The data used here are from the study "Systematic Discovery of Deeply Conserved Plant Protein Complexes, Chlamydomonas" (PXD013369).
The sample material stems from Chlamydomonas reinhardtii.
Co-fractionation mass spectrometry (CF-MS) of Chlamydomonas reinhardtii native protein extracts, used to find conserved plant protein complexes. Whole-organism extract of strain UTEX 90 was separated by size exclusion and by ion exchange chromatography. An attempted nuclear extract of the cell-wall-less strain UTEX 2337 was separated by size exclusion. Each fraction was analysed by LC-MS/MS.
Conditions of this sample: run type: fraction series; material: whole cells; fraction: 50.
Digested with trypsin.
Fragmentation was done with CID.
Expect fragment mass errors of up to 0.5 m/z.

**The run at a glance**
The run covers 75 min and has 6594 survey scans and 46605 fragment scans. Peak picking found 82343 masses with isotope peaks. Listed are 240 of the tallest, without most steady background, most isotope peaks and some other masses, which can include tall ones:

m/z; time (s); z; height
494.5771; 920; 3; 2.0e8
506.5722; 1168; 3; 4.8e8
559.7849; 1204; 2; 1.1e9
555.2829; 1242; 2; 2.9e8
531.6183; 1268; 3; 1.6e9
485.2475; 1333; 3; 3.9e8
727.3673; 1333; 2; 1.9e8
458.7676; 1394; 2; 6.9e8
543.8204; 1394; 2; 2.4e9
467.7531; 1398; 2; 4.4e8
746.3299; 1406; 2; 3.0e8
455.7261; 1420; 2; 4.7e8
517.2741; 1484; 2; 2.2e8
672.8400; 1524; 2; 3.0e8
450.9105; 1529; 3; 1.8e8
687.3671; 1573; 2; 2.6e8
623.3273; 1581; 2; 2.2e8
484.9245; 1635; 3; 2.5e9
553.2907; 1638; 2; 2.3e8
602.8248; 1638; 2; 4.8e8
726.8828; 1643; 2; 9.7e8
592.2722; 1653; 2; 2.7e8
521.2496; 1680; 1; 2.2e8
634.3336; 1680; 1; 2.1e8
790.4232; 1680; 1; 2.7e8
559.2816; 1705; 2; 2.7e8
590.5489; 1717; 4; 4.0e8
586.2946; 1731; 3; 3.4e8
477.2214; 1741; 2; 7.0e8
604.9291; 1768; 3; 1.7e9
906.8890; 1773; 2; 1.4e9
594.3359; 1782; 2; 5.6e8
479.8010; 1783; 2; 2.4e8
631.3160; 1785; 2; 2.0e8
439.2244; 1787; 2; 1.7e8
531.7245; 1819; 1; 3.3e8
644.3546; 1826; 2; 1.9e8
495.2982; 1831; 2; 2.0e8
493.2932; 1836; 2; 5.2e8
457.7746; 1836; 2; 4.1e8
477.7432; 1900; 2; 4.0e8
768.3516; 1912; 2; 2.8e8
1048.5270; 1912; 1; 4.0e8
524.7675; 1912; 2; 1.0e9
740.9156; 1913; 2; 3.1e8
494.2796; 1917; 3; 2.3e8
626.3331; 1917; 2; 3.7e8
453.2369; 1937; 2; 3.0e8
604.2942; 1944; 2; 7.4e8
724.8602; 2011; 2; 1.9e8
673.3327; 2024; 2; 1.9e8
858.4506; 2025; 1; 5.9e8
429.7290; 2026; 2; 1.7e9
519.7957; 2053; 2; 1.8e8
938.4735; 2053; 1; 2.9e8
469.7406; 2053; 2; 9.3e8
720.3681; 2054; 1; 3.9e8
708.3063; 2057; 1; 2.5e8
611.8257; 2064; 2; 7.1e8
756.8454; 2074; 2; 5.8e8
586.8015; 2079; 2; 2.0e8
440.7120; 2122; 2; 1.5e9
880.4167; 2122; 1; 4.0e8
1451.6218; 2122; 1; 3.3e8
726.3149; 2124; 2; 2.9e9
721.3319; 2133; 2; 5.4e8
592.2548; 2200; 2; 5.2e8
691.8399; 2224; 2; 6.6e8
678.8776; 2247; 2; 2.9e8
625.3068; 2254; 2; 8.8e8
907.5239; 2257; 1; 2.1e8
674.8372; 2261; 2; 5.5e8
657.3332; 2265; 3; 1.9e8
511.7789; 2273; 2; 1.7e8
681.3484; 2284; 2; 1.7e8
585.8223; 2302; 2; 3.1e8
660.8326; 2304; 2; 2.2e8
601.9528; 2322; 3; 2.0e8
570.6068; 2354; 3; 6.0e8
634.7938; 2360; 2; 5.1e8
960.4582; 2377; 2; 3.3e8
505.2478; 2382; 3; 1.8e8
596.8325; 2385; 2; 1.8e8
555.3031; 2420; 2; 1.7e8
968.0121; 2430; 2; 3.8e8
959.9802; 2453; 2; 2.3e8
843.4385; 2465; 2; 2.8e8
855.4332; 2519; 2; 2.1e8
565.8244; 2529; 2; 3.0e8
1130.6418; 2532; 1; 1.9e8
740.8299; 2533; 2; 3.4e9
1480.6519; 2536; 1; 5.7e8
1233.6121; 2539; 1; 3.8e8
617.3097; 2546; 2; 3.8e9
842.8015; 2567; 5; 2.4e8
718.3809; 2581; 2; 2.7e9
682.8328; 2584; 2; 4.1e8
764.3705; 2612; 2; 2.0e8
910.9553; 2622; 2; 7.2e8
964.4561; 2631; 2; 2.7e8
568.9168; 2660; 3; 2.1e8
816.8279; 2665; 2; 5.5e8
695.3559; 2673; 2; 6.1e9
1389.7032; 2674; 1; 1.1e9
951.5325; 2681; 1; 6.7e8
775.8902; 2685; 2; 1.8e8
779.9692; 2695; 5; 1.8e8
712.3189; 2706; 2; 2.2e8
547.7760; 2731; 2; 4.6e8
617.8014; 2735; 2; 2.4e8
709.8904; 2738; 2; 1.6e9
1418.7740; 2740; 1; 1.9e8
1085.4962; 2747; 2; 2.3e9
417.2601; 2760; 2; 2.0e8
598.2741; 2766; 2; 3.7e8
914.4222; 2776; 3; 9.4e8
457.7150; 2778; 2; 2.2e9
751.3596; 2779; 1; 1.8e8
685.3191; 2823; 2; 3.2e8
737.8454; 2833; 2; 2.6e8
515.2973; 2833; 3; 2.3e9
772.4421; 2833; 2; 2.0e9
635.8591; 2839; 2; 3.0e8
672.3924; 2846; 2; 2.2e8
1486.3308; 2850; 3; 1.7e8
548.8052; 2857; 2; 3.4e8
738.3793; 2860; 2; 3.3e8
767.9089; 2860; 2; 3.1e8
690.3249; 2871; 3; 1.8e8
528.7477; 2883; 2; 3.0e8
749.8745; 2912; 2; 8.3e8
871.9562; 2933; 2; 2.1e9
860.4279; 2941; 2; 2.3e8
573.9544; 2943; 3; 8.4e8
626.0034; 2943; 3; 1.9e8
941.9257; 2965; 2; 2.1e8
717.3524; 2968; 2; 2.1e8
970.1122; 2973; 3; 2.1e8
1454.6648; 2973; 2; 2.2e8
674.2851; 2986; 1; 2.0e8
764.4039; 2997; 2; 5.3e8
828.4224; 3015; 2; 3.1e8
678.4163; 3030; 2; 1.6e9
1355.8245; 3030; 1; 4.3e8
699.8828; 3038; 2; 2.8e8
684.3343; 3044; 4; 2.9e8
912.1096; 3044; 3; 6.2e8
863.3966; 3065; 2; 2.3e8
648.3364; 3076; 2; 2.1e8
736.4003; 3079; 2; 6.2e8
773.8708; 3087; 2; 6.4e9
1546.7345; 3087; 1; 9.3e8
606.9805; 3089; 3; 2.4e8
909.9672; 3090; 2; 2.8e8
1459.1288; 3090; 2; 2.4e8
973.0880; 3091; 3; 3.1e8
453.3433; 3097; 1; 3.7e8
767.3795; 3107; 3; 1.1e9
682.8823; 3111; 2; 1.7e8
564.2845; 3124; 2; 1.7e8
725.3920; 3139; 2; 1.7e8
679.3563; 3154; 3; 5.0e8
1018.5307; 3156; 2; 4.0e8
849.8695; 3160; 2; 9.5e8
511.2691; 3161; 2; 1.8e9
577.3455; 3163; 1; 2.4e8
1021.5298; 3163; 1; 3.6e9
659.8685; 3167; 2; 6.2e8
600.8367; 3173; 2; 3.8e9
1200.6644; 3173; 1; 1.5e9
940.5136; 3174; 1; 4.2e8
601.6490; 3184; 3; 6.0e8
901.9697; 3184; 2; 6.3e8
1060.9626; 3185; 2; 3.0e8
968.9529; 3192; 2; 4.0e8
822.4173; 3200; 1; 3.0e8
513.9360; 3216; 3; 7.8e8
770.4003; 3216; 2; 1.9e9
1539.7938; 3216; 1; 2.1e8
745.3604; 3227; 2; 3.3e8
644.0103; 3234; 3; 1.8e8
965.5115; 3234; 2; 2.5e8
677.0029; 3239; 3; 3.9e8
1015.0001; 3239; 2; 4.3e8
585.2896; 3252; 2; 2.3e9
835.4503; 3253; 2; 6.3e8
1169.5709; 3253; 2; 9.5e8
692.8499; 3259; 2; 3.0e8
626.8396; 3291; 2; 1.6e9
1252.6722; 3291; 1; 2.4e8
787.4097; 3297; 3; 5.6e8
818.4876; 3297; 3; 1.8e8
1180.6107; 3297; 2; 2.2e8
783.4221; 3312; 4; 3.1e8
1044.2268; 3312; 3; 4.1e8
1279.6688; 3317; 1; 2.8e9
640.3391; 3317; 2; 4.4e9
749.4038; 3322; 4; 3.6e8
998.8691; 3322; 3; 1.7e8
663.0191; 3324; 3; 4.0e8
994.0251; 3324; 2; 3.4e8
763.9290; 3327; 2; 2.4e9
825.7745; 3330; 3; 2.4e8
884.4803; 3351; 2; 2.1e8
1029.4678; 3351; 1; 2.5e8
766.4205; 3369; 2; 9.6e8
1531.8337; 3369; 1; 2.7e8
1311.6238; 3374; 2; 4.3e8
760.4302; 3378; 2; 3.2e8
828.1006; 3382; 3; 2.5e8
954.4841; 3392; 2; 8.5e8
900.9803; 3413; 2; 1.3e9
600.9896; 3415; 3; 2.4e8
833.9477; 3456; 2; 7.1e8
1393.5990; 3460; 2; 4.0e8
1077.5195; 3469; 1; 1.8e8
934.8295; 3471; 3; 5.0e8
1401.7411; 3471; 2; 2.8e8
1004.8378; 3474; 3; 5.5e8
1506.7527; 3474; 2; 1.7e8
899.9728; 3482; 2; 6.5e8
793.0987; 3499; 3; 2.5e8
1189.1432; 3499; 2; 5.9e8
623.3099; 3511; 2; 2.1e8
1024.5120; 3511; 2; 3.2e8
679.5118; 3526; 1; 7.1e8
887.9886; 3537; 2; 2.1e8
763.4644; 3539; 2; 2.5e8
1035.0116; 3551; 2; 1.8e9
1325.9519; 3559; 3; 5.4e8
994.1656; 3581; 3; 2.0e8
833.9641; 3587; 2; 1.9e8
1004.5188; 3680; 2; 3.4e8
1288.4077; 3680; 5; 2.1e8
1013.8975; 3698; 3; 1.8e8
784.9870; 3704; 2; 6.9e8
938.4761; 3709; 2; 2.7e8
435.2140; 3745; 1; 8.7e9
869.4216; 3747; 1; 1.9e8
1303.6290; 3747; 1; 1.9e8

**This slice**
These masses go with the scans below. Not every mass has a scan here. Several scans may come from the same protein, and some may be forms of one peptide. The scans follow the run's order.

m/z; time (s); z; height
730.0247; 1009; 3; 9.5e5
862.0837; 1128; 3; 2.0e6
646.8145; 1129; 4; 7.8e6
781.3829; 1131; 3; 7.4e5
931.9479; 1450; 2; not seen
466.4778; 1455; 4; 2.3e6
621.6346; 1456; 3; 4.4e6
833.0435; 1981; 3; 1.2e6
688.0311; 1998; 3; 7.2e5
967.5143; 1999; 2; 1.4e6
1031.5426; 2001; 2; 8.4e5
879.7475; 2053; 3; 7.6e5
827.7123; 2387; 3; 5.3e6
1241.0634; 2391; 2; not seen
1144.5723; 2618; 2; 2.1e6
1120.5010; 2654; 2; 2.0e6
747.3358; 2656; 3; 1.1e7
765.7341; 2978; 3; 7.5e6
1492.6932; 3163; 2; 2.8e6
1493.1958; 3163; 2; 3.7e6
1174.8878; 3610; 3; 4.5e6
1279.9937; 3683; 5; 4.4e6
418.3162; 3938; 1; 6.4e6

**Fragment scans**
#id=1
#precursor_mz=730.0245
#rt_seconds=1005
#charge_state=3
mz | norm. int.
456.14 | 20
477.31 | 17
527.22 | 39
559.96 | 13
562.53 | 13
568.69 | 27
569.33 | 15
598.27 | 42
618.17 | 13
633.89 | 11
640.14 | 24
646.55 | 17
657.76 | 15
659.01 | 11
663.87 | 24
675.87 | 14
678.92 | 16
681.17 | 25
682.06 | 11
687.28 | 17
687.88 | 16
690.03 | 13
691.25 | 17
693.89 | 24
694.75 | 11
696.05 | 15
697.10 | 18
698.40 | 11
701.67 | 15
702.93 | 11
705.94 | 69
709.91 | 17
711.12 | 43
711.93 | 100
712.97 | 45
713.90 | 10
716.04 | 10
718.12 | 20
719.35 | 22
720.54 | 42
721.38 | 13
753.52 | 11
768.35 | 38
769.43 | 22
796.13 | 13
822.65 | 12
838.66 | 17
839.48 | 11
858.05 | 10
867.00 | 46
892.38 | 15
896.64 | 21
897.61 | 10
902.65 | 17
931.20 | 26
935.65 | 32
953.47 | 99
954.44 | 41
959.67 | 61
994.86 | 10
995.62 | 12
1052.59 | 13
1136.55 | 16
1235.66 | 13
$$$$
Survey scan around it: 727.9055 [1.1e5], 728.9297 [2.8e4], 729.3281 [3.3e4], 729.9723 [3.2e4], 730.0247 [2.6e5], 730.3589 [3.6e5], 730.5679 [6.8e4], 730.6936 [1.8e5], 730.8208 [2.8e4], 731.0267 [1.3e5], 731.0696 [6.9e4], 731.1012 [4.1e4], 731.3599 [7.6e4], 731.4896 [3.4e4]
Assigned peaks: y5 at 527.22, y6 +A at 598.27, y8 +GL at 768.35, y11 +GGA at 953.47, y11 2+ at 477.31, y12 +V at 1052.59, y13 2+ +A at 562.53, y16 2+ +EGQ at 719.35, y18 2+ +HT at 838.66, y20 2+ +AG at 902.65, y21 2+ +G at 931.20, y22 2+ +G at 959.67, y23 2+ +A at 994.86, b14 at 1136.55, b14 2+ at 568.69, b20 2+ at 796.13, b23 2+ +AAH at 935.65, y4 or b7 at 456.14, b18 2+ or y25 3+ at 711.12, b22-H2O 2+ or y19-H2O 2+ at 858.05, y19 2+ or b22 2+ at 867.00, y8 M+1 at 769.43, y11 M+1 at 954.44
Leading candidate: GAAAGGAGHTEGQAVGGAGLAAHGSR 99%
From: Protein kinase domain-containing protein (CHLRE_01g017750v5, A0A2K3E5X3)

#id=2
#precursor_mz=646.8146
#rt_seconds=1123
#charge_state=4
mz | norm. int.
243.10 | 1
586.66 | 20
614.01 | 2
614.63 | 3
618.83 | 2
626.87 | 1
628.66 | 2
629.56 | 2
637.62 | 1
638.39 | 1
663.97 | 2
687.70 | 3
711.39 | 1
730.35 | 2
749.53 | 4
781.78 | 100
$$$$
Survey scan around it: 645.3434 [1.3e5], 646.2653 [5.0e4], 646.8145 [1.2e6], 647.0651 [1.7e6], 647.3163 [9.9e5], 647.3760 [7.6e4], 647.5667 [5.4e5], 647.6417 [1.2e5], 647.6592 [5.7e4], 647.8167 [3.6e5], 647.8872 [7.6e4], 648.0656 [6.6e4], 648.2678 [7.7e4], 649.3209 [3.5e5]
Assigned peaks: y24 3+ at 687.70, y26 3+ +GA at 730.35, y28 3+ +PG at 781.78
Leading candidate: GGQPGGAAAGGAGHTEGQAVGGAGLAAHGSR 90%
From: Protein kinase domain-containing protein (CHLRE_01g017750v5, A0A2K3E5X3)

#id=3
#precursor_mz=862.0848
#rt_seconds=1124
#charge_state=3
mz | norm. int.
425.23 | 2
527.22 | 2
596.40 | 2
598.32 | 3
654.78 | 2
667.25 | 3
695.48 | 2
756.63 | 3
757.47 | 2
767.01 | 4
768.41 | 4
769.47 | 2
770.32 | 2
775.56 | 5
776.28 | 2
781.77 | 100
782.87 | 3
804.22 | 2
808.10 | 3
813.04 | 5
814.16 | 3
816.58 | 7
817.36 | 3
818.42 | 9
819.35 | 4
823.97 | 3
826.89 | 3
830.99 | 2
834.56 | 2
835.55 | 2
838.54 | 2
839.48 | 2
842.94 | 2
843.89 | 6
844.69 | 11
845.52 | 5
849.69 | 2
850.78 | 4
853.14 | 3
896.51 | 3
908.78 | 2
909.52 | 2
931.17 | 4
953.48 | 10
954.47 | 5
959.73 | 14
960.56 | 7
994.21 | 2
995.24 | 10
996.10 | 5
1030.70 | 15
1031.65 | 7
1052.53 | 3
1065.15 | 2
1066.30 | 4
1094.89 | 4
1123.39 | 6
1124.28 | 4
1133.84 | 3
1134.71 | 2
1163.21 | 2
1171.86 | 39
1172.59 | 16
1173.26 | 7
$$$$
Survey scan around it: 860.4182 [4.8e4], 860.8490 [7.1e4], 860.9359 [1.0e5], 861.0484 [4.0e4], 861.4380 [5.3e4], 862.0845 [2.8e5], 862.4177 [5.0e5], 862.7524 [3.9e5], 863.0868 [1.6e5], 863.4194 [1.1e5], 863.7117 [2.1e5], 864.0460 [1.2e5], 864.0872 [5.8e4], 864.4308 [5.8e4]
Against scan 1, the neutral mass is about 396.18 Da heavier. Shared peaks include scan 1's y6, y8, y11, y12, y18 2+, y21 2+, y22 2+ and y23 2+. Shifted by that mass, divided by the ion's charge: that scan's b14 2+ to 767.01 (b19 2+ here).
Assigned peaks: y5 at 527.22, y6 +A at 598.32, y8 +GL at 768.41, y10 +GA at 896.51, y11 +G at 953.48, y12 +V at 1052.53, y18 2+ at 838.54, y21 2+ +GAG at 931.17, y22 2+ +G at 959.73, y23 2+ +A at 995.24, y24 2+ +A at 1030.70, y28 2+ at 1171.86, y28 3+ at 781.77, b19 2+ at 767.01, b21 2+ +VG at 844.69, y29-H2O 3+ or y29-NH3 3+ at 818.42, y8 M+1 at 769.47, y11 M+1 at 954.47
Leading candidate: GGQPGGAAAGGAGHTEGQAVGGAGLAAHGSR 99%
From: Protein kinase domain-containing protein (CHLRE_01g017750v5, A0A2K3E5X3)

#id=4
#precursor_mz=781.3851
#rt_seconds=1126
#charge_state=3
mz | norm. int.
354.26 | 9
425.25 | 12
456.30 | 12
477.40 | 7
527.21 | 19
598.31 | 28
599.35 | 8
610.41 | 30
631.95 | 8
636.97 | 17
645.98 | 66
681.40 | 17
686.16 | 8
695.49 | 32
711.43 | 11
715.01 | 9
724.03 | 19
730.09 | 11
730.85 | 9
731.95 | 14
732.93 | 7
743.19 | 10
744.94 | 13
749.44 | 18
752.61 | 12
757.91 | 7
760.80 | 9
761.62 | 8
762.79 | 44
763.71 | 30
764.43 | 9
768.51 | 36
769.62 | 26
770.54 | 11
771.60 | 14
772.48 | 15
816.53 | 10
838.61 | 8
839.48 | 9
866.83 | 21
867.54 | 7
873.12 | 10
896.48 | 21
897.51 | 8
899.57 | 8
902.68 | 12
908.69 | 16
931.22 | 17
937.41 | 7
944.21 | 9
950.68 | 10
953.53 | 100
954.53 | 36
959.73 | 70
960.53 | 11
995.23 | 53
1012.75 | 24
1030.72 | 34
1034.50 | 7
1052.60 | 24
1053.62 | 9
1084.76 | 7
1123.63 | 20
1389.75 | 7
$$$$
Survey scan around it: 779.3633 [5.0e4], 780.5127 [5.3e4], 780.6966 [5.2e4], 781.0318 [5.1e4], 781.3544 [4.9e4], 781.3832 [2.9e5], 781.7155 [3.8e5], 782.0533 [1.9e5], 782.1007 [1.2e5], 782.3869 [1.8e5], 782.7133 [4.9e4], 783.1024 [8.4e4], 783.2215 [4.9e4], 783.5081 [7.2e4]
Compared with scan 1, the neutral mass is about 154.08 Da heavier. Recurring here: that scan's y11, y11 2+, y12, y18 2+, y20 2+, y21 2+, y22 2+ and y23 2+. Moved by the same mass, divided by the ion's charge: that scan's b14 2+ to 645.98 (b16 2+ here), b20 2+ to 873.12 (b22 2+ here), b23 2+ to 1012.75 (b25 2+ here).
Assigned peaks: y4 at 456.30, y5 +A at 527.21, y6 +A at 598.31, y7 +L at 711.43, y8 +G at 768.51, y9 +A at 839.48, y10 +G at 896.48, y11 +G at 953.53, y11 2+ at 477.40, y12 +V at 1052.60, y13 +A at 1123.63, y18 2+ at 838.61, y19 2+ +G at 866.83, y20 2+ +A at 902.68, y21 2+ +G at 931.22, y22 2+ +G at 959.73, y23 2+ +A at 995.23, y24 2+ +A at 1030.72, y26 3+ +GA at 730.09, b5 at 354.26, b6 +A at 425.25, b13 at 1034.50, b16 2+ +GQA at 645.98, b17 +V at 1389.75, b17 2+ at 695.49, b18 2+ +G at 724.03, b19 2+ +G at 752.61, b21 2+ +AG at 816.53, b22 2+ +L at 873.12, b23 2+ +A at 908.69, b24 2+ +A at 944.21, b25 2+ +H at 1012.75, b27 2+ +GS at 1084.76, y22-H2O 2+ at 950.68, b16-H2O 2+ at 636.97, b18-H2O 2+ at 715.01, b23-H2O 2+ at 899.57, b15 2+ or b9 at 610.41, y6 M+1 at 599.35, y10 M+1 at 897.51, y11 M+1 at 954.53, y12 M+1 at 1053.62
Leading candidate: PGGAAAGGAGHTEGQAVGGAGLAAHGSR 99%
From: Protein kinase domain-containing protein (CHLRE_01g017750v5, A0A2K3E5X3)

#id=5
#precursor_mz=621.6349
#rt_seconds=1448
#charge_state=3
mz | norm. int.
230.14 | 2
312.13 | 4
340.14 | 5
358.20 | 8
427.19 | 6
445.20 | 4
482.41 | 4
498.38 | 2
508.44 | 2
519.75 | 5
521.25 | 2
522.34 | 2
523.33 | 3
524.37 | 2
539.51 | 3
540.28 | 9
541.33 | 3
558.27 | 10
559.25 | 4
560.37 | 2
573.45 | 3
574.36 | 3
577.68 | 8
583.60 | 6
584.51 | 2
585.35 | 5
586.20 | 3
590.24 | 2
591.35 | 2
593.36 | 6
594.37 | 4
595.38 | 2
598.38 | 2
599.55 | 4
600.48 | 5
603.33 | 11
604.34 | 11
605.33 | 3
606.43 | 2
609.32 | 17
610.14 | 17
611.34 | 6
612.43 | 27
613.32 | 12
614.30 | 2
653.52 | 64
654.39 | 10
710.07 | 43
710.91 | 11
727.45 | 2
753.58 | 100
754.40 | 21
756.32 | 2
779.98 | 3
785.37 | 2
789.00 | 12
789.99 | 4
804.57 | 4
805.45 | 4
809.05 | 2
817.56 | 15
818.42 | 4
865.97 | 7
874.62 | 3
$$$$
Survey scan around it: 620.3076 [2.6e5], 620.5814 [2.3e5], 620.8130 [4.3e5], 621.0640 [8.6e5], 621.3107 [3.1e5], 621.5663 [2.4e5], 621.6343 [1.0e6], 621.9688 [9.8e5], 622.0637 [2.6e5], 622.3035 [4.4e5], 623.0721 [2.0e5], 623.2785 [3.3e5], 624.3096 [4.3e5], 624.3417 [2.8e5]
Assigned peaks: y3 +HWR at 498.38, y9 2+ at 519.75, y12 2+ +APV at 653.52, y13 2+ +L at 710.07, y14 2+ +S at 753.58, y15 2+ +A at 789.00, y16 2+ +G at 817.56, b3 +GGD at 230.14, b5 +GA at 358.20, b6 +S at 445.20, b7 +L at 558.27, b5-H2O at 340.14, b6-H2O at 427.19, b7-H2O at 540.28, b7-H2O M+1 at 541.33, b7 M+1 at 559.25
Leading candidate: GGDGASLAPVTGSSAHHWR 90%
From: Protein kinase domain-containing protein (CHLRE_01g017750v5, A0A2K3E5X3)

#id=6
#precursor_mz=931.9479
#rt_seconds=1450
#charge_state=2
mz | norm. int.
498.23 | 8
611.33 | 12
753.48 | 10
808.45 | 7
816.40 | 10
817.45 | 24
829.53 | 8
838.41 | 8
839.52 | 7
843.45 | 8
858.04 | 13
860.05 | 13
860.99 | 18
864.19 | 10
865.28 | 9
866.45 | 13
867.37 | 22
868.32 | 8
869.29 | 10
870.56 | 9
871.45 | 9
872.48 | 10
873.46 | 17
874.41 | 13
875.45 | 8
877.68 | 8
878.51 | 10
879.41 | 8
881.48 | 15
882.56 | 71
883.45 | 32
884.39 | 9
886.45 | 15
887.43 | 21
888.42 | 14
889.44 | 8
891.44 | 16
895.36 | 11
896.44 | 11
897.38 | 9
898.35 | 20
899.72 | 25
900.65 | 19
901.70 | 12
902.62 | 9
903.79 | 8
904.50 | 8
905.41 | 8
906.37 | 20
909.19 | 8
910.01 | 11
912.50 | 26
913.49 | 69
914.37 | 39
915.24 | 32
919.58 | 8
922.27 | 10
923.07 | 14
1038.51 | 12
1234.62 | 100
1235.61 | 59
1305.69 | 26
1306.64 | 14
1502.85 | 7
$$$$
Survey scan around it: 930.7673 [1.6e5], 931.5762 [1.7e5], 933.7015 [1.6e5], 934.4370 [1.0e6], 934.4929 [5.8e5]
The same neutral mass as scan 5, in a different charge state and at about the same time. The peaks in common include scan 5's y3, y14 2+ and y16 2+.
Assigned peaks: y3 +HWR at 498.23, y9 at 1038.51, y11 +PV at 1234.62, y12 +A at 1305.69, y14 2+ +SL at 753.48, y16 2+ +GA at 817.45, b17 at 1502.85, y8-H2O at 919.58, b8-H2O at 611.33, prec-H2O 2+ at 923.07, y11 M+1 at 1235.61, y12 M+1 at 1306.64
Leading candidate: GGDGASLAPVTGSSAHHWR 90%
From: Protein kinase domain-containing protein (CHLRE_01g017750v5, A0A2K3E5X3)

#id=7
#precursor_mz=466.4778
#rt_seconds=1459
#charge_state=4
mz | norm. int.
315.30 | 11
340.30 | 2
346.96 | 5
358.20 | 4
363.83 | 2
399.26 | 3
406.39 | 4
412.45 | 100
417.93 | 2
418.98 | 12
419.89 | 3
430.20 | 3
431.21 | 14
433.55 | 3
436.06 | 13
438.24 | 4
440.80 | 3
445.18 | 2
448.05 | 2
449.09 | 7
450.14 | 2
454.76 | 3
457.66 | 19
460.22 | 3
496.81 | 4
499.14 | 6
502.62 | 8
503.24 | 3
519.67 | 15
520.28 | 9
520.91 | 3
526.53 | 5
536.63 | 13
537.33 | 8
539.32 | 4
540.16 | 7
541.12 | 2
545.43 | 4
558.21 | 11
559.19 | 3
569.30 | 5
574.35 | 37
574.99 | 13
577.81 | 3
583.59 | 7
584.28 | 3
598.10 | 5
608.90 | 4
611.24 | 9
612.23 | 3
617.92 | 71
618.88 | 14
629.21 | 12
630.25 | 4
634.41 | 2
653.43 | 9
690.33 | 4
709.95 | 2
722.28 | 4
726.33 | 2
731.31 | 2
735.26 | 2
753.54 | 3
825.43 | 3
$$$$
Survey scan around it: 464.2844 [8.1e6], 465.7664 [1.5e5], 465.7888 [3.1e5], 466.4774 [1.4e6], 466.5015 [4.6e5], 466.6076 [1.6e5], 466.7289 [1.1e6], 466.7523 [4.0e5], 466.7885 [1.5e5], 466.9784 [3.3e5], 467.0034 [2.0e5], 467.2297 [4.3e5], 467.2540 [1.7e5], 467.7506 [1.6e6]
The same neutral mass as scan 5, in a different charge state and at about the same time. Recurring here: that scan's b5, b6, b7, y9 2+ and y12 2+.
Assigned peaks: y9 2+ at 519.67, y11 2+ +PV at 617.92, y11 3+ at 412.45, y12 2+ +A at 653.43, y12 3+ at 436.06, y14 3+ +SL at 502.62, b5 at 358.20, b6 +S at 445.18, b7 +L at 558.21, b8 +A at 629.21, b8 2+ at 315.30, b9 +P at 726.33, b10 +V at 825.43, b8-H2O at 611.24, b7 M+1 at 559.19, b8-H2O M+1 at 612.23, b8 M+1 at 630.25
Leading candidate: GGDGASLAPVTGSSAHHWR 99%
From: Protein kinase domain-containing protein (CHLRE_01g017750v5, A0A2K3E5X3)

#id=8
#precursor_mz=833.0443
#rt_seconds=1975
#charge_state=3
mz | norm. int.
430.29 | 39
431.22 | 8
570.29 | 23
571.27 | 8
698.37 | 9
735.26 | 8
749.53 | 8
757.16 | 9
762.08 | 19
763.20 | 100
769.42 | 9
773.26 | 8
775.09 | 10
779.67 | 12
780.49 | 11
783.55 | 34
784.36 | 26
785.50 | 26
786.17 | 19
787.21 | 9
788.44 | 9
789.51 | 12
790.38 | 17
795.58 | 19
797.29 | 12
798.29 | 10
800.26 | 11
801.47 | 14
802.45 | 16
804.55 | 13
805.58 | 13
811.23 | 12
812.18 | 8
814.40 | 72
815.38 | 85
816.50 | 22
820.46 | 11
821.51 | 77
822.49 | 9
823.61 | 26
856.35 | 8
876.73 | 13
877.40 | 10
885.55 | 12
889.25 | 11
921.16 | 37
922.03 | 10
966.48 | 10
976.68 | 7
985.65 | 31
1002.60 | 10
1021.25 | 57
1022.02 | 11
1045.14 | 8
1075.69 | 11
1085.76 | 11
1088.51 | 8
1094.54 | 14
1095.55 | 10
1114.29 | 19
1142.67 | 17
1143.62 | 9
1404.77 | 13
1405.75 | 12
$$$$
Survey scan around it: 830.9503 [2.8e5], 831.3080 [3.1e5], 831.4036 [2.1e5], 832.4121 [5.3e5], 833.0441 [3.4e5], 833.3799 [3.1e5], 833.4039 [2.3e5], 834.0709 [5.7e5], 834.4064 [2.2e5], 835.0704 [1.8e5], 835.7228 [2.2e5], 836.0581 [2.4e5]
Assigned peaks: y13 2+ at 773.26, y14 2+ +P at 821.51, y15 2+ +Q at 885.55, y16 2+ +A at 921.16, y17 2+ +E at 985.65, y18 2+ +A at 1021.25, y19 2+ +E at 1085.76, y20 2+ +G at 1114.29, y21 2+ +G at 1142.67, b10 at 856.35, b16 2+ at 783.55, y17-H2O 2+ at 976.68, b17 2+ or y15-H2O 2+ at 876.73
Leading candidate: AAAGGEAEAQPSM(+15.99)LQHWDEQGAAR 90%
From: Protein kinase domain-containing protein (CHLRE_01g017750v5, A0A2K3E5X3)

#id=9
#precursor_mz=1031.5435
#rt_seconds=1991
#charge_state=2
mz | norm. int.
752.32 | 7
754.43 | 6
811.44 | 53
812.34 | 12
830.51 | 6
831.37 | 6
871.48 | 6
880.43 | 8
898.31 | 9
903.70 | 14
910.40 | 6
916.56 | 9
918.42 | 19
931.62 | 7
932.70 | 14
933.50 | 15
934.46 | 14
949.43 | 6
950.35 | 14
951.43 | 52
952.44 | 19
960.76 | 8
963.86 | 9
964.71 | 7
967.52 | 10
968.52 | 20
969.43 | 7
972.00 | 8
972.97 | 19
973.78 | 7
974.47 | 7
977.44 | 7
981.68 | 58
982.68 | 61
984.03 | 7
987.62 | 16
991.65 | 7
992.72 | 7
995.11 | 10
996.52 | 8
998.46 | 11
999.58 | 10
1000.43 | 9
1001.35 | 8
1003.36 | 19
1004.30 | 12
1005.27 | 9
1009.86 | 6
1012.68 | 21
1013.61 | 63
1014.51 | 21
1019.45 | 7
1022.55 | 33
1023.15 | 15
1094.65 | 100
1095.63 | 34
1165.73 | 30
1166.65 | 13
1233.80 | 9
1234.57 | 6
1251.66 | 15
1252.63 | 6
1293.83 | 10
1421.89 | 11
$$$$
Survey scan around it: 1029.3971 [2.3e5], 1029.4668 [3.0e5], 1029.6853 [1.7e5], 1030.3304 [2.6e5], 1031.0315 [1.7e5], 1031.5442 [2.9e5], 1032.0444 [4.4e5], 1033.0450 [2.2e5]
Assigned peaks: y8 at 754.43, y9 +G at 811.44, y12 +PSV at 1094.65, y13 +A at 1165.73, y14 +Q at 1293.83, y15 +Q at 1421.89, y18 2+ +QQQ at 903.70, y19 2+ +Q at 967.52, b8 at 968.52, b11 +PSV at 1251.66, b6-NH3 at 752.32, b7-NH3 at 880.43, b8-NH3 at 951.43, prec-H2O 2+ at 1022.55, y9 M+1 at 812.34, b8-NH3 M+1 at 952.44, b8 M+1 at 969.43, y12 M+1 at 1095.63, y13 M+1 at 1166.65, b11 M+1 at 1252.63
Leading candidate: QQQQQQQAPSVGPAAAAVVR 90%
From: Protein kinase domain-containing protein (CHLRE_01g017750v5, A0A2K3E5X3)

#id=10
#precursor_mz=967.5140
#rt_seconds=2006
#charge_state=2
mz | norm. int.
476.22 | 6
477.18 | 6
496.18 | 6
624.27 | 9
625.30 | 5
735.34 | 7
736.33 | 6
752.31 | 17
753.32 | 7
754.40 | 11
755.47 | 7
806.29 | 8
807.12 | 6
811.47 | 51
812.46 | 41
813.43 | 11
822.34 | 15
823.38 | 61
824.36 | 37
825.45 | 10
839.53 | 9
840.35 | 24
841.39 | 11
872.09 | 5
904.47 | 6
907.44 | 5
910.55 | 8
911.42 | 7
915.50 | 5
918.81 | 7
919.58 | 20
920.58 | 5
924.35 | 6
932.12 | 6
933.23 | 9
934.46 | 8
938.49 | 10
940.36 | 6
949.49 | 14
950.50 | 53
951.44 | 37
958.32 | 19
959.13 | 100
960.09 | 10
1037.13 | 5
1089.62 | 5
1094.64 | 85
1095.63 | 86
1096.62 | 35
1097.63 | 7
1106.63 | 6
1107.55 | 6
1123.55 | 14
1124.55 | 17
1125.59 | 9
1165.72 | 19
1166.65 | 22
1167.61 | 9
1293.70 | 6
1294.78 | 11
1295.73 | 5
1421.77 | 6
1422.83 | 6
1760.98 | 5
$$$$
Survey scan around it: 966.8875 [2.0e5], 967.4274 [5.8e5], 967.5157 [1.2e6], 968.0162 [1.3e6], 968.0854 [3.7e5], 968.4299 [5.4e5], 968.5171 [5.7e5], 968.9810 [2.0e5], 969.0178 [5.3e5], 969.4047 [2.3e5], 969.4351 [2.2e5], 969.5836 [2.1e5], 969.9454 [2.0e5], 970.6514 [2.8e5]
Against scan 9, the neutral mass is about 128.06 Da lighter. Shared peaks include that scan's y8, y9, y12, y13, y14 and y15. Moved by the same mass, divided by the ion's charge: scan 9's b8 to 840.35 (b7 here), b11 to 1123.55 (b10 here), y18 2+ to 839.53 (y17 2+ here).
Assigned peaks: y8 at 754.40, y9 +G at 811.47, y10 +V at 910.55, y12 +PS at 1094.64, y13 +A at 1165.72, y14 +Q at 1293.70, y15 +Q at 1421.77, y17 2+ +QQ at 839.53, b7 at 840.35, b10 +PSV at 1123.55, b4-NH3 at 496.18, b5-NH3 at 624.27, b6-NH3 at 752.31, b7-H2O at 822.34, b7-NH3 at 823.38, b8-H2O at 919.58, b10-NH3 at 1106.63, prec-H2O 2+ at 958.32, b6-NH3 M+1 at 753.32, y8 M+1 at 755.47, b7-NH3 M+1 at 824.36, b7 M+1 at 841.39, b8-H2O M+1 at 920.58, y15 M+1 at 1422.83
Leading candidate: QQQQQQAPSVGPAAAAVVR 90%
From: Protein kinase domain-containing protein (CHLRE_01g017750v5, A0A2K3E5X3)

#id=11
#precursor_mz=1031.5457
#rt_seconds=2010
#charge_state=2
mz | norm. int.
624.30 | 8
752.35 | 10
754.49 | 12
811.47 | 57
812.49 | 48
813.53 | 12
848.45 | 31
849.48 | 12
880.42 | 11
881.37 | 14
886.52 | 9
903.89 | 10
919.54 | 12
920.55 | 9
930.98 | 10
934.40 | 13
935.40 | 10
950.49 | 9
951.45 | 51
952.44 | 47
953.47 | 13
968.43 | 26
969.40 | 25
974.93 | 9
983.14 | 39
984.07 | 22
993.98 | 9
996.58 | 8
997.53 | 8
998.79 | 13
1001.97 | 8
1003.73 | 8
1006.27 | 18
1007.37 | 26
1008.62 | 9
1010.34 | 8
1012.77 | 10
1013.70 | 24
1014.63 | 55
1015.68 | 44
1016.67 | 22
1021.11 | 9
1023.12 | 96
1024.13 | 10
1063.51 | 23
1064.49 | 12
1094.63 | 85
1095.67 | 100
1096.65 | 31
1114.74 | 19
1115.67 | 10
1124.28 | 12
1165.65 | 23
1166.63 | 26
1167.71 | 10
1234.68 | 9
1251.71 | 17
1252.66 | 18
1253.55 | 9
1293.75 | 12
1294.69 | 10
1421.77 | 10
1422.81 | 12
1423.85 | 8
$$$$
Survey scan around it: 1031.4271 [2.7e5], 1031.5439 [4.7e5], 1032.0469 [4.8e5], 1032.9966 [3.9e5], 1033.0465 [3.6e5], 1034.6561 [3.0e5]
Same precursor as scan 9 and at about the same time. Shared peaks include that scan's b8, b11, y8, y9, y12, y13, y14 and y15.
Assigned peaks: y8 at 754.49, y9 +G at 811.47, y11 +SV at 997.53, y12 +P at 1094.63, y13 +A at 1165.65, y14 +Q at 1293.75, y15 +Q at 1421.77, b8 at 968.43, b11 +PSV at 1251.71, b5-NH3 at 624.30, b6-NH3 at 752.35, b7-NH3 at 880.42, b8-H2O at 950.49, b8-NH3 at 951.45, y14 M+1 at 1294.69
Leading candidate: QQQQQQQAPSVGPAAAAVVR 90%
From: Protein kinase domain-containing protein (CHLRE_01g017750v5, A0A2K3E5X3)

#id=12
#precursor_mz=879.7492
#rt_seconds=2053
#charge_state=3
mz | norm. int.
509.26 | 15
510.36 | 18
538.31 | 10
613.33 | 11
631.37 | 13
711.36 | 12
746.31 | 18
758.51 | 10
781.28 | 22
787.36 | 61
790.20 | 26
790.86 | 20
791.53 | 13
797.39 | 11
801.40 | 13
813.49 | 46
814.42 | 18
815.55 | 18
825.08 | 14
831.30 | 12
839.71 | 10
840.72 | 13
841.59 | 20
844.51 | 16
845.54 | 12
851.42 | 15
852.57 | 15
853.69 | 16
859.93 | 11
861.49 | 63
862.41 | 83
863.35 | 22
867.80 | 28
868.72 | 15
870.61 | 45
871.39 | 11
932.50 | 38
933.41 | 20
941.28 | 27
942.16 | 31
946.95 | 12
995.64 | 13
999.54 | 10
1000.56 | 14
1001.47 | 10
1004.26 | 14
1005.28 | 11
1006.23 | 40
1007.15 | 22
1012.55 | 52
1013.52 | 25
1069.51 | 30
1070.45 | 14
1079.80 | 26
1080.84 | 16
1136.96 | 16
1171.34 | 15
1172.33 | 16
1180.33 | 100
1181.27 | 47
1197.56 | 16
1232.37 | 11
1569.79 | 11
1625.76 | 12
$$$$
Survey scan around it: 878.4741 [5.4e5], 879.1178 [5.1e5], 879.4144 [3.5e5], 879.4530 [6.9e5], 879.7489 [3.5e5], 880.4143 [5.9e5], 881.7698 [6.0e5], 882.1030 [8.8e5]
Assigned peaks: y6 at 631.37, y7 +D at 746.31, y8 +W at 932.50, y9 +H at 1069.51, y10 +Q at 1197.56, y14 at 1625.76, b7 at 613.33, b11 at 1012.55, b17 2+ at 853.69, b17-H2O 2+ at 844.51, b9 or y14 2+ at 813.49, b19 2+ or y18-H2O 2+ at 1004.26, b24 2+ or y24-H2O 2+ at 1232.37, y8 M+1 at 933.41, b11 M+1 at 1013.52, y9 M+1 at 1070.45
Leading candidate: RAAAGGEAEAQPSMLQHWDEQGAAR 90%
From: Protein kinase domain-containing protein (CHLRE_01g017750v5, A0A2K3E5X3)

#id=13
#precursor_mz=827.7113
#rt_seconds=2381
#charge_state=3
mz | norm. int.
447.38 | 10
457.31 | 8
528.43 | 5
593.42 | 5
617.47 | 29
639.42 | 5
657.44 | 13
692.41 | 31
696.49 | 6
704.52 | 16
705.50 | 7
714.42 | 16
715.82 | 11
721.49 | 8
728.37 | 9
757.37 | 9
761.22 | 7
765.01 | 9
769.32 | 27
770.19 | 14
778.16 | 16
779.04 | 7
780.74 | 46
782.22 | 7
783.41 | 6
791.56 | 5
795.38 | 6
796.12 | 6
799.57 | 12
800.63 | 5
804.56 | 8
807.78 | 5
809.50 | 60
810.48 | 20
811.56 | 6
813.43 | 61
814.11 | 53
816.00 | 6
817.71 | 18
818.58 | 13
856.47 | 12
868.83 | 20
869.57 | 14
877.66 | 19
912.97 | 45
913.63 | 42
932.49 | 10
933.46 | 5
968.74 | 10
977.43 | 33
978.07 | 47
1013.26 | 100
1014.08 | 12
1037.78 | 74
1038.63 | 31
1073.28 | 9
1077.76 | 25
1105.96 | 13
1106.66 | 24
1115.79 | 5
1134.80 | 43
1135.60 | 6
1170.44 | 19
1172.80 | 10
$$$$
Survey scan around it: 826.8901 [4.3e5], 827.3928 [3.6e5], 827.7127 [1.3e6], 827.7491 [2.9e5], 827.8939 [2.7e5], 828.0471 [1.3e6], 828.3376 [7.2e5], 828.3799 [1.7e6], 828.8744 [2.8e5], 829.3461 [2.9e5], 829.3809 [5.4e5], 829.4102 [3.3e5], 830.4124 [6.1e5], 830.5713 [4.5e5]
Compared with scan 8, this peptide measures about 16.00 Da lighter. Shared peaks include scan 8's b10. Shifted by that mass, divided by the ion's charge: that scan's y13 2+ to 765.01, y14 2+ to 813.43, y15 2+ to 877.66, y16 2+ to 912.97, y17 2+ to 977.43.
Assigned peaks: y8 at 932.49, y12 2+ at 721.49, y13 2+ +S at 765.01, y14 2+ +P at 813.43, y15 2+ +Q at 877.66, y16 2+ +A at 912.97, y17 2+ +E at 977.43, y18 2+ +A at 1013.26, y19 2+ +E at 1077.76, y20 2+ +G at 1105.96, y21 2+ +G at 1134.80, y22 2+ +A at 1170.44, y22 3+ at 780.74, b6 at 457.31, b7 +A at 528.43, b8 +E at 657.44, b10 +AQ at 856.47, b8-H2O at 639.42, b9 or y7-H2O at 728.37, y8 M+1 at 933.46
Leading candidate: AAAGGEAEAQPSMLQHWDEQGAAR 99%
From: Protein kinase domain-containing protein (CHLRE_01g017750v5, A0A2K3E5X3)

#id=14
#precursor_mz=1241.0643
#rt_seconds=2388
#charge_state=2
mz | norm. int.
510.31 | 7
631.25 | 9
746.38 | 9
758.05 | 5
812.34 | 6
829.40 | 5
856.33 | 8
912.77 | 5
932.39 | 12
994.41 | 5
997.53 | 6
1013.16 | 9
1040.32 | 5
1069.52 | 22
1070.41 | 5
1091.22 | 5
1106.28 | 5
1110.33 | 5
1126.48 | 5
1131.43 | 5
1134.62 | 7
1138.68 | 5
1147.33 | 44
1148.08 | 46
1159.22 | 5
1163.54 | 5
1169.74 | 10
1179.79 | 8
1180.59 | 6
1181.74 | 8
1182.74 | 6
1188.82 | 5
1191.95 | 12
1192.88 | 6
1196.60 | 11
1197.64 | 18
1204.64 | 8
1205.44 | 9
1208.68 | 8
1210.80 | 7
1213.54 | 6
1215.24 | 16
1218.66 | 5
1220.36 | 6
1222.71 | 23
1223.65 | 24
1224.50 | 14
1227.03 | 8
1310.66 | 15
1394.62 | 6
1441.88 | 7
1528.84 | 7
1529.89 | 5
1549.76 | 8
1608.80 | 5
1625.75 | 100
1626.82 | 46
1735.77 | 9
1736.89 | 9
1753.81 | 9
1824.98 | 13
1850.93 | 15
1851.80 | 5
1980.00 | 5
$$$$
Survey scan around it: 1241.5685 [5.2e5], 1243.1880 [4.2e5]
Same neutral mass as scan 13, at another charge and at about the same time. Shared peaks include that scan's b10, y8, y18 2+, y20 2+ and y21 2+.
Assigned peaks: y6 at 631.25, y7 +D at 746.38, y8 +W at 932.39, y9 +H at 1069.52, y10 +Q at 1197.64, y11 +L at 1310.66, y13 +SM at 1528.84, y14 +P at 1625.75, y15 +Q at 1753.81, y16 +A at 1824.98, y18 2+ +AE at 1013.16, y20 2+ +GE at 1106.28, y21 2+ +G at 1134.62, y23 2+ +AA at 1205.44, b10 at 856.33, b16 at 1549.76, b17 +W at 1735.77, b18 +D at 1850.93, b19 +E at 1980.00, y14-NH3 at 1608.80, y23-H2O 2+ at 1196.60, b7-H2O at 510.31, b15-H2O at 1394.62, y9 M+1 at 1070.41, y13 M+1 at 1529.89, y14 M+1 at 1626.82, b17 M+1 at 1736.89, b18 M+1 at 1851.80
Leading candidate: AAAGGEAEAQPSMLQHWDEQGAAR 99%
From: Protein kinase domain-containing protein (CHLRE_01g017750v5, A0A2K3E5X3)

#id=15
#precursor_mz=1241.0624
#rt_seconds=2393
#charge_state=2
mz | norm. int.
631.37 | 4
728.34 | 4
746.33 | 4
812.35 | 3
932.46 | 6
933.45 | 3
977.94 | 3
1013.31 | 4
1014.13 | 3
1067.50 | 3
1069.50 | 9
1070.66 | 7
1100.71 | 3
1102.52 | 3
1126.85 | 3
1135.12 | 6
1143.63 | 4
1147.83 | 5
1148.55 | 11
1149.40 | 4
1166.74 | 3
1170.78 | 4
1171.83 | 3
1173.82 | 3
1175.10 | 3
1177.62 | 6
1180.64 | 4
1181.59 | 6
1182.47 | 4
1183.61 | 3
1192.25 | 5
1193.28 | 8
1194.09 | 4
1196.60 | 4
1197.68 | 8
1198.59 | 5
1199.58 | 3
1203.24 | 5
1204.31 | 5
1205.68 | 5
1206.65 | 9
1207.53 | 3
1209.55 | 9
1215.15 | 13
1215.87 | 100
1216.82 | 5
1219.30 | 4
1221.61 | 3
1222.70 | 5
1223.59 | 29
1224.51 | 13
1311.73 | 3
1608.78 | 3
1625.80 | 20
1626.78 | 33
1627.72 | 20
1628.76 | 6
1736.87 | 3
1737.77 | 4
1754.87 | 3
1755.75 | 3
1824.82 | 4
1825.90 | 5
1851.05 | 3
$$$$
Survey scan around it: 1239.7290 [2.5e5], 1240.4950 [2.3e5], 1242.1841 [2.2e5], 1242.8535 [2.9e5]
Same precursor as scan 14 and at about the same time. The peaks in common include scan 14's y6, y7, y8, y9, y10, y14, y16 and y23 2+.
Assigned peaks: y6 at 631.37, y7 +D at 746.33, y8 +W at 932.46, y9 +H at 1069.50, y10 +Q at 1197.68, y14 at 1625.80, y16 +AQ at 1824.82, y23 2+ at 1205.68, y10-NH3 at 1180.64, y14-NH3 at 1608.78, y15-NH3 at 1736.87, a13 at 1143.63, y8 M+1 at 933.45, y9 M+1 at 1070.66, y10 M+1 at 1198.59, y15-NH3 M+1 at 1737.77, y16 M+1 at 1825.90
Leading candidate: AAAGGEAEAQPSMLQHWDEQGAAR 90%
From: Protein kinase domain-containing protein (CHLRE_01g017750v5, A0A2K3E5X3)

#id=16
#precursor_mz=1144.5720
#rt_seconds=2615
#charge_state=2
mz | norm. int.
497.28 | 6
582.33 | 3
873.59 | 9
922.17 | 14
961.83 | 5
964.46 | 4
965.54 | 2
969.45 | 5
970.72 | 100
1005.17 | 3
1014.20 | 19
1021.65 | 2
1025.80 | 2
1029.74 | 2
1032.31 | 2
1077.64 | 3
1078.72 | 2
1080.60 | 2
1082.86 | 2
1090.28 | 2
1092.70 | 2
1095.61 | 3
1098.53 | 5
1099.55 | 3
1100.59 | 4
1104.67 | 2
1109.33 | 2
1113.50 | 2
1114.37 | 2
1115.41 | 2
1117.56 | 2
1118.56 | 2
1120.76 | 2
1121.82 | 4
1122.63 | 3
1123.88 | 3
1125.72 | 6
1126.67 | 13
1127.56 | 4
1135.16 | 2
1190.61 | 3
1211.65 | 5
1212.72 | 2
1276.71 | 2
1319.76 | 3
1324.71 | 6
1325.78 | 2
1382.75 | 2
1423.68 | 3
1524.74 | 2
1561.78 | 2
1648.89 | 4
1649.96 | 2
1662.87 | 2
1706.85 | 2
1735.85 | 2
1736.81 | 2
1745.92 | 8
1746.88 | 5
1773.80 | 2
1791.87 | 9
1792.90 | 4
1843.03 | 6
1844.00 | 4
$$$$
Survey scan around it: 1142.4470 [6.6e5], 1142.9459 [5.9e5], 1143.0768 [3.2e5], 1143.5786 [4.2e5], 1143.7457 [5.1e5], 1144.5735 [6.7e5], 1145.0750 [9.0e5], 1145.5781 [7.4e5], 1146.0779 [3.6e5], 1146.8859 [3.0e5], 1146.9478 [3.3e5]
Assigned peaks: y4 at 497.28, y8 at 969.45, y9 +E at 1098.53, y10 +L at 1211.65, y11 +L at 1324.71, y12 +V at 1423.68, y14 +PQ at 1648.89, y15 +P at 1745.92, y15 2+ at 873.59, y16 +P at 1843.03, y16 2+ at 922.17, y17 2+ +P at 970.72, y18 2+ +S at 1014.20, b9 at 964.46, b10 +L at 1077.64, b11 +L at 1190.61, b12 +E at 1319.76, b14 +NQ at 1561.78, b15 +T at 1662.87, b16 +E at 1791.87, b9 M+1 at 965.54, b10 M+1 at 1078.72, y9 M+1 at 1099.55, y10 M+1 at 1212.72, y11 M+1 at 1325.78, y14 M+1 at 1649.96, y15 M+1 at 1746.88, b16 M+1 at 1792.90, y16 M+1 at 1844.00
Leading candidate: TC(+57.02)SPPPPQVLLENQTEPQPR 99%
From: Protein kinase domain-containing protein (CHLRE_01g017750v5, A0A2K3E5X3)

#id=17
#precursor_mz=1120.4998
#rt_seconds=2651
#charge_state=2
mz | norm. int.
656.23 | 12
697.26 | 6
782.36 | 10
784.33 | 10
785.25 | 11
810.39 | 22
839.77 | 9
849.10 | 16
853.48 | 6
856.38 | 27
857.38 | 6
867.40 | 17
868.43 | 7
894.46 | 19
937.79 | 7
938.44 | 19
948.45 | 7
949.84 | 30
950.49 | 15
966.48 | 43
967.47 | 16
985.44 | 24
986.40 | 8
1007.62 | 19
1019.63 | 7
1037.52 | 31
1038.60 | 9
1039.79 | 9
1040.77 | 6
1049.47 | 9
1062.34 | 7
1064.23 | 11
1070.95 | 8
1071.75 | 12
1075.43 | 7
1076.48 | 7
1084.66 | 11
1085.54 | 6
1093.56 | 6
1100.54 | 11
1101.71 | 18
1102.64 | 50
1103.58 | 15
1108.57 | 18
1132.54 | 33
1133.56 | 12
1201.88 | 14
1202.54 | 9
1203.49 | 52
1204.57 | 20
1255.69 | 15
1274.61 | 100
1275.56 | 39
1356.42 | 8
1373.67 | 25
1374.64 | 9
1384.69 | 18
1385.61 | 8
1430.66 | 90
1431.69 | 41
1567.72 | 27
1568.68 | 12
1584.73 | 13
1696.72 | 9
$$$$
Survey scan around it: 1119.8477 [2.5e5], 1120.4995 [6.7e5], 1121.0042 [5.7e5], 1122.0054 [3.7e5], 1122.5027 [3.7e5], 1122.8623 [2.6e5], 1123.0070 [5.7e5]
Assigned peaks: y5 at 656.23, y6 +E at 785.25, y7 +A at 856.38, y8 +E at 985.44, y9 +F at 1132.54, y10 +A at 1203.49, y11 +A at 1274.61, y12 +V at 1373.67, y13 +G at 1430.66, y14 +H at 1567.72, y15 +E at 1696.72, y15 2+ at 849.10, y17 2+ +SD at 949.84, y18 2+ +D at 1007.62, y19 2+ +L at 1064.23, b7 at 810.39, b8 +G at 867.40, b9 +V at 966.48, b10 +A at 1037.52, b11 +A at 1108.57, b12 +F at 1255.69, b13 +E at 1384.69, b15 +AE at 1584.73, b9-H2O at 948.45, b10-H2O at 1019.63, a7 at 782.36, a9 at 938.44, y7 M+1 at 857.38, b8 M+1 at 868.43, y8 M+1 at 986.40, b10 M+1 at 1038.60, y9 M+1 at 1133.56, y10 M+1 at 1204.57, y11 M+1 at 1275.56, y12 M+1 at 1374.64, b13 M+1 at 1385.61, y13 M+1 at 1431.69, y14 M+1 at 1568.68
Leading candidate: ILDSDEHGVAAFEAEC(+57.02)SAYR 99%
From: Protein kinase domain-containing protein (CHLRE_01g017750v5, A0A2K3E5X3)

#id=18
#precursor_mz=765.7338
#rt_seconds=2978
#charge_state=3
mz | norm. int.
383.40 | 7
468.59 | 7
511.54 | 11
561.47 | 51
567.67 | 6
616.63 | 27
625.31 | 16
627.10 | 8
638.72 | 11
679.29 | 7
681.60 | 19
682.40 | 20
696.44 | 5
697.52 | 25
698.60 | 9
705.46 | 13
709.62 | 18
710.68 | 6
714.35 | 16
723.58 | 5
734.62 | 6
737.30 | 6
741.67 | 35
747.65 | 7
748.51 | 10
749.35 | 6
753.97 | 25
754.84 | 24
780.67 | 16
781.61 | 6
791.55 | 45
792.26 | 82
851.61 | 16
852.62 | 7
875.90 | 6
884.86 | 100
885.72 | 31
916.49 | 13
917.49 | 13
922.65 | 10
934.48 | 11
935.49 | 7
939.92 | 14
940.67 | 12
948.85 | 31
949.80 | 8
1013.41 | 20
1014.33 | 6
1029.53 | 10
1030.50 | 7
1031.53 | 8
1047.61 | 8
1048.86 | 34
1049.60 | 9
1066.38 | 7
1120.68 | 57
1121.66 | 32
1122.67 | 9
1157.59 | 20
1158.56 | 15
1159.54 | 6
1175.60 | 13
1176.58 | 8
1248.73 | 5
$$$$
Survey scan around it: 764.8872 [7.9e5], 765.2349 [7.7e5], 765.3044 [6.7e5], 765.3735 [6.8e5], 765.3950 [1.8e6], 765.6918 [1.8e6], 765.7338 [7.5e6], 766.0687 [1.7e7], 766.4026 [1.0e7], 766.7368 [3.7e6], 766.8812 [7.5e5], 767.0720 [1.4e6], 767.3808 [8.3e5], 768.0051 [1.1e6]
Assigned peaks: y6 at 638.72, y7 +A at 709.62, y8 +A at 780.67, y9 +A at 851.61, y10 +A at 922.65, y12 +PT at 1120.68, y13 +Q at 1248.73, y13 2+ at 625.31, y14 2+ +I at 681.60, y16 2+ +GY at 791.55, y17 2+ +W at 884.86, y18 2+ +Q at 948.85, y19 2+ +E at 1013.41, y20 2+ +A at 1048.86, b6 at 714.35, b8 +GY at 934.48, b9 +I at 1047.61, b10 +Q at 1175.60, b6-H2O at 696.44, b8-H2O at 916.49, b9-H2O at 1029.53, b10-H2O at 1157.59, y7 M+1 at 710.68, y8 M+1 at 781.61, y9 M+1 at 852.62, b8 M+1 at 935.49, y12 M+1 at 1121.66, b10-H2O M+1 at 1158.56, b10 M+1 at 1176.58
Leading candidate: QAAEQWGYIQPTAAAAAVHALK 99%
From: Protein kinase domain-containing protein (CHLRE_01g017750v5, A0A2K3E5X3)

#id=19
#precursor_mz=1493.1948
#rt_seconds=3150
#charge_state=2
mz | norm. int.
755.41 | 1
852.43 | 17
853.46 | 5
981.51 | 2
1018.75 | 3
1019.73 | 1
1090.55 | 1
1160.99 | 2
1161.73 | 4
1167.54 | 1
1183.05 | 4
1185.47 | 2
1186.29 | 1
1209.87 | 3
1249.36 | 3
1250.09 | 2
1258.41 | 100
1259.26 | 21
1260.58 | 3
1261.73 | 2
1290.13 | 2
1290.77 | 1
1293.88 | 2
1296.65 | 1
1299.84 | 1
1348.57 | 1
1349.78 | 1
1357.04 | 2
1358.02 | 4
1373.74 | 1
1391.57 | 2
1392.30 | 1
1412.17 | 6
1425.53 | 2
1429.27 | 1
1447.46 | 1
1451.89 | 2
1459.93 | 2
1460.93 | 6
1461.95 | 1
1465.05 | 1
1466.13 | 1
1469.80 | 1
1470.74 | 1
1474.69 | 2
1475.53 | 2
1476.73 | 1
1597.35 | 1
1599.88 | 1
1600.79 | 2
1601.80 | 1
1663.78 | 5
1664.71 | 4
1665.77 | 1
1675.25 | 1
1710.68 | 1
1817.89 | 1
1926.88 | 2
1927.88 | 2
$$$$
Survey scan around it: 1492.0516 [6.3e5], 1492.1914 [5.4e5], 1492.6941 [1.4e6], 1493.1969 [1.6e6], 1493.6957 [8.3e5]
Assigned peaks: y8 at 852.43, y22 2+ at 1209.87, y23 2+ +P at 1258.41, y23-H2O 2+ at 1249.36, y8 M+1 at 853.46
Leading candidate: LGDLAPPPPLSGGEEEEEWEPPPDGDVR picked at isotope +1 90%
From: Protein kinase domain-containing protein (CHLRE_01g017750v5, A0A2K3E5X3)

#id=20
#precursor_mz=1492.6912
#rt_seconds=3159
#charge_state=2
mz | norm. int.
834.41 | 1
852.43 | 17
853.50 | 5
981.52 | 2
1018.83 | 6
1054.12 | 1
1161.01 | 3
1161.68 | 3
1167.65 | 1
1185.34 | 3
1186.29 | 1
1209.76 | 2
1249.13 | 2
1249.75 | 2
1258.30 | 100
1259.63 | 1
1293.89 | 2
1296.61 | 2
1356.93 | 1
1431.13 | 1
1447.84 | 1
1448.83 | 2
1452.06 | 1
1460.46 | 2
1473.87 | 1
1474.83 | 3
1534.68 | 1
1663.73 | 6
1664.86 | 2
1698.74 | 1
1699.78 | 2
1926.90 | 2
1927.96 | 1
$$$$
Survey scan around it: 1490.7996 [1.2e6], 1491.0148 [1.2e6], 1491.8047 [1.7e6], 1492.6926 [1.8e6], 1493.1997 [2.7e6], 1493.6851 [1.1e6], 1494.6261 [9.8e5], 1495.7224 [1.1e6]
Assigned peaks: y8 at 852.43, y9 +E at 981.52, y11 +EW at 1296.61, y17 at 1926.90, y21 2+ at 1161.01, y22 2+ +P at 1209.76, y23 2+ +P at 1258.30, y8 M+1 at 853.50, y17 M+1 at 1927.96
Leading candidate: LGDLAPPPPLSGGEEEEEWEPPPDGDVR 90%
From: Protein kinase domain-containing protein (CHLRE_01g017750v5, A0A2K3E5X3)

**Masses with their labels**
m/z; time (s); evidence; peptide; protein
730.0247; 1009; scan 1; GAAAGGAGHTEGQAVGGAGLAAHGSR; Protein kinase domain-containing protein (A0A2K3E5X3)
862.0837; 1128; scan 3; GGQPGGAAAGGAGHTEGQAVGGAGLAAHGSR; Protein kinase domain-containing protein (A0A2K3E5X3)
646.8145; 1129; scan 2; GGQPGGAAAGGAGHTEGQAVGGAGLAAHGSR; Protein kinase domain-containing protein (A0A2K3E5X3)
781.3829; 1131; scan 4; PGGAAAGGAGHTEGQAVGGAGLAAHGSR; Protein kinase domain-containing protein (A0A2K3E5X3)
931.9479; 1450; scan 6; GGDGASLAPVTGSSAHHWR; Protein kinase domain-containing protein (A0A2K3E5X3)
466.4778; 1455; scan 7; GGDGASLAPVTGSSAHHWR; Protein kinase domain-containing protein (A0A2K3E5X3)
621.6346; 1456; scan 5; GGDGASLAPVTGSSAHHWR; Protein kinase domain-containing protein (A0A2K3E5X3)
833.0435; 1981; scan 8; AAAGGEAEAQPSM(+15.99)LQHWDEQGAAR; Protein kinase domain-containing protein (A0A2K3E5X3)
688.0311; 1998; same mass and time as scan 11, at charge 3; QQQQQQQAPSVGPAAAAVVR; Protein kinase domain-containing protein (A0A2K3E5X3)
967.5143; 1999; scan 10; QQQQQQAPSVGPAAAAVVR; Protein kinase domain-containing protein (A0A2K3E5X3)
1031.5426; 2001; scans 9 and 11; QQQQQQQAPSVGPAAAAVVR; Protein kinase domain-containing protein (A0A2K3E5X3)
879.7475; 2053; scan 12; RAAAGGEAEAQPSMLQHWDEQGAAR; Protein kinase domain-containing protein (A0A2K3E5X3)
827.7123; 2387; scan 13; AAAGGEAEAQPSMLQHWDEQGAAR; Protein kinase domain-containing protein (A0A2K3E5X3)
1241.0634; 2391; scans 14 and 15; AAAGGEAEAQPSMLQHWDEQGAAR; Protein kinase domain-containing protein (A0A2K3E5X3)
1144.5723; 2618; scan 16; TC(+57.02)SPPPPQVLLENQTEPQPR; Protein kinase domain-containing protein (A0A2K3E5X3)
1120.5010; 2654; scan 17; ILDSDEHGVAAFEAEC(+57.02)SAYR; Protein kinase domain-containing protein (A0A2K3E5X3)
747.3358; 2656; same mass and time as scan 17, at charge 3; ILDSDEHGVAAFEAEC(+57.02)SAYR; Protein kinase domain-containing protein (A0A2K3E5X3)
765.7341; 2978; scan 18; QAAEQWGYIQPTAAAAAVHALK; Protein kinase domain-containing protein (A0A2K3E5X3)
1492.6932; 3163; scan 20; LGDLAPPPPLSGGEEEEEWEPPPDGDVR; Protein kinase domain-containing protein (A0A2K3E5X3)
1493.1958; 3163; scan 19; LGDLAPPPPLSGGEEEEEWEPPPDGDVR picked at isotope +1; Protein kinase domain-containing protein (A0A2K3E5X3)
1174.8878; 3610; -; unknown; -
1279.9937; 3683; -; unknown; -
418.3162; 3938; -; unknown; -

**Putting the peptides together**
- Scans 1, 2, 3, 4, 5, 6, 7, 8, 9, 10, 11, 12, 13, 14, 15, 16, 17, 18, 19 and 20: 12 peptides of Protein kinase domain-containing protein (CHLRE_01g017750v5, A0A2K3E5X3). These scans cover residues 445-464, 469-488, 628-658, 670-694, 707-725, 771-790, 809-836 and 850-871 of its 947 residues.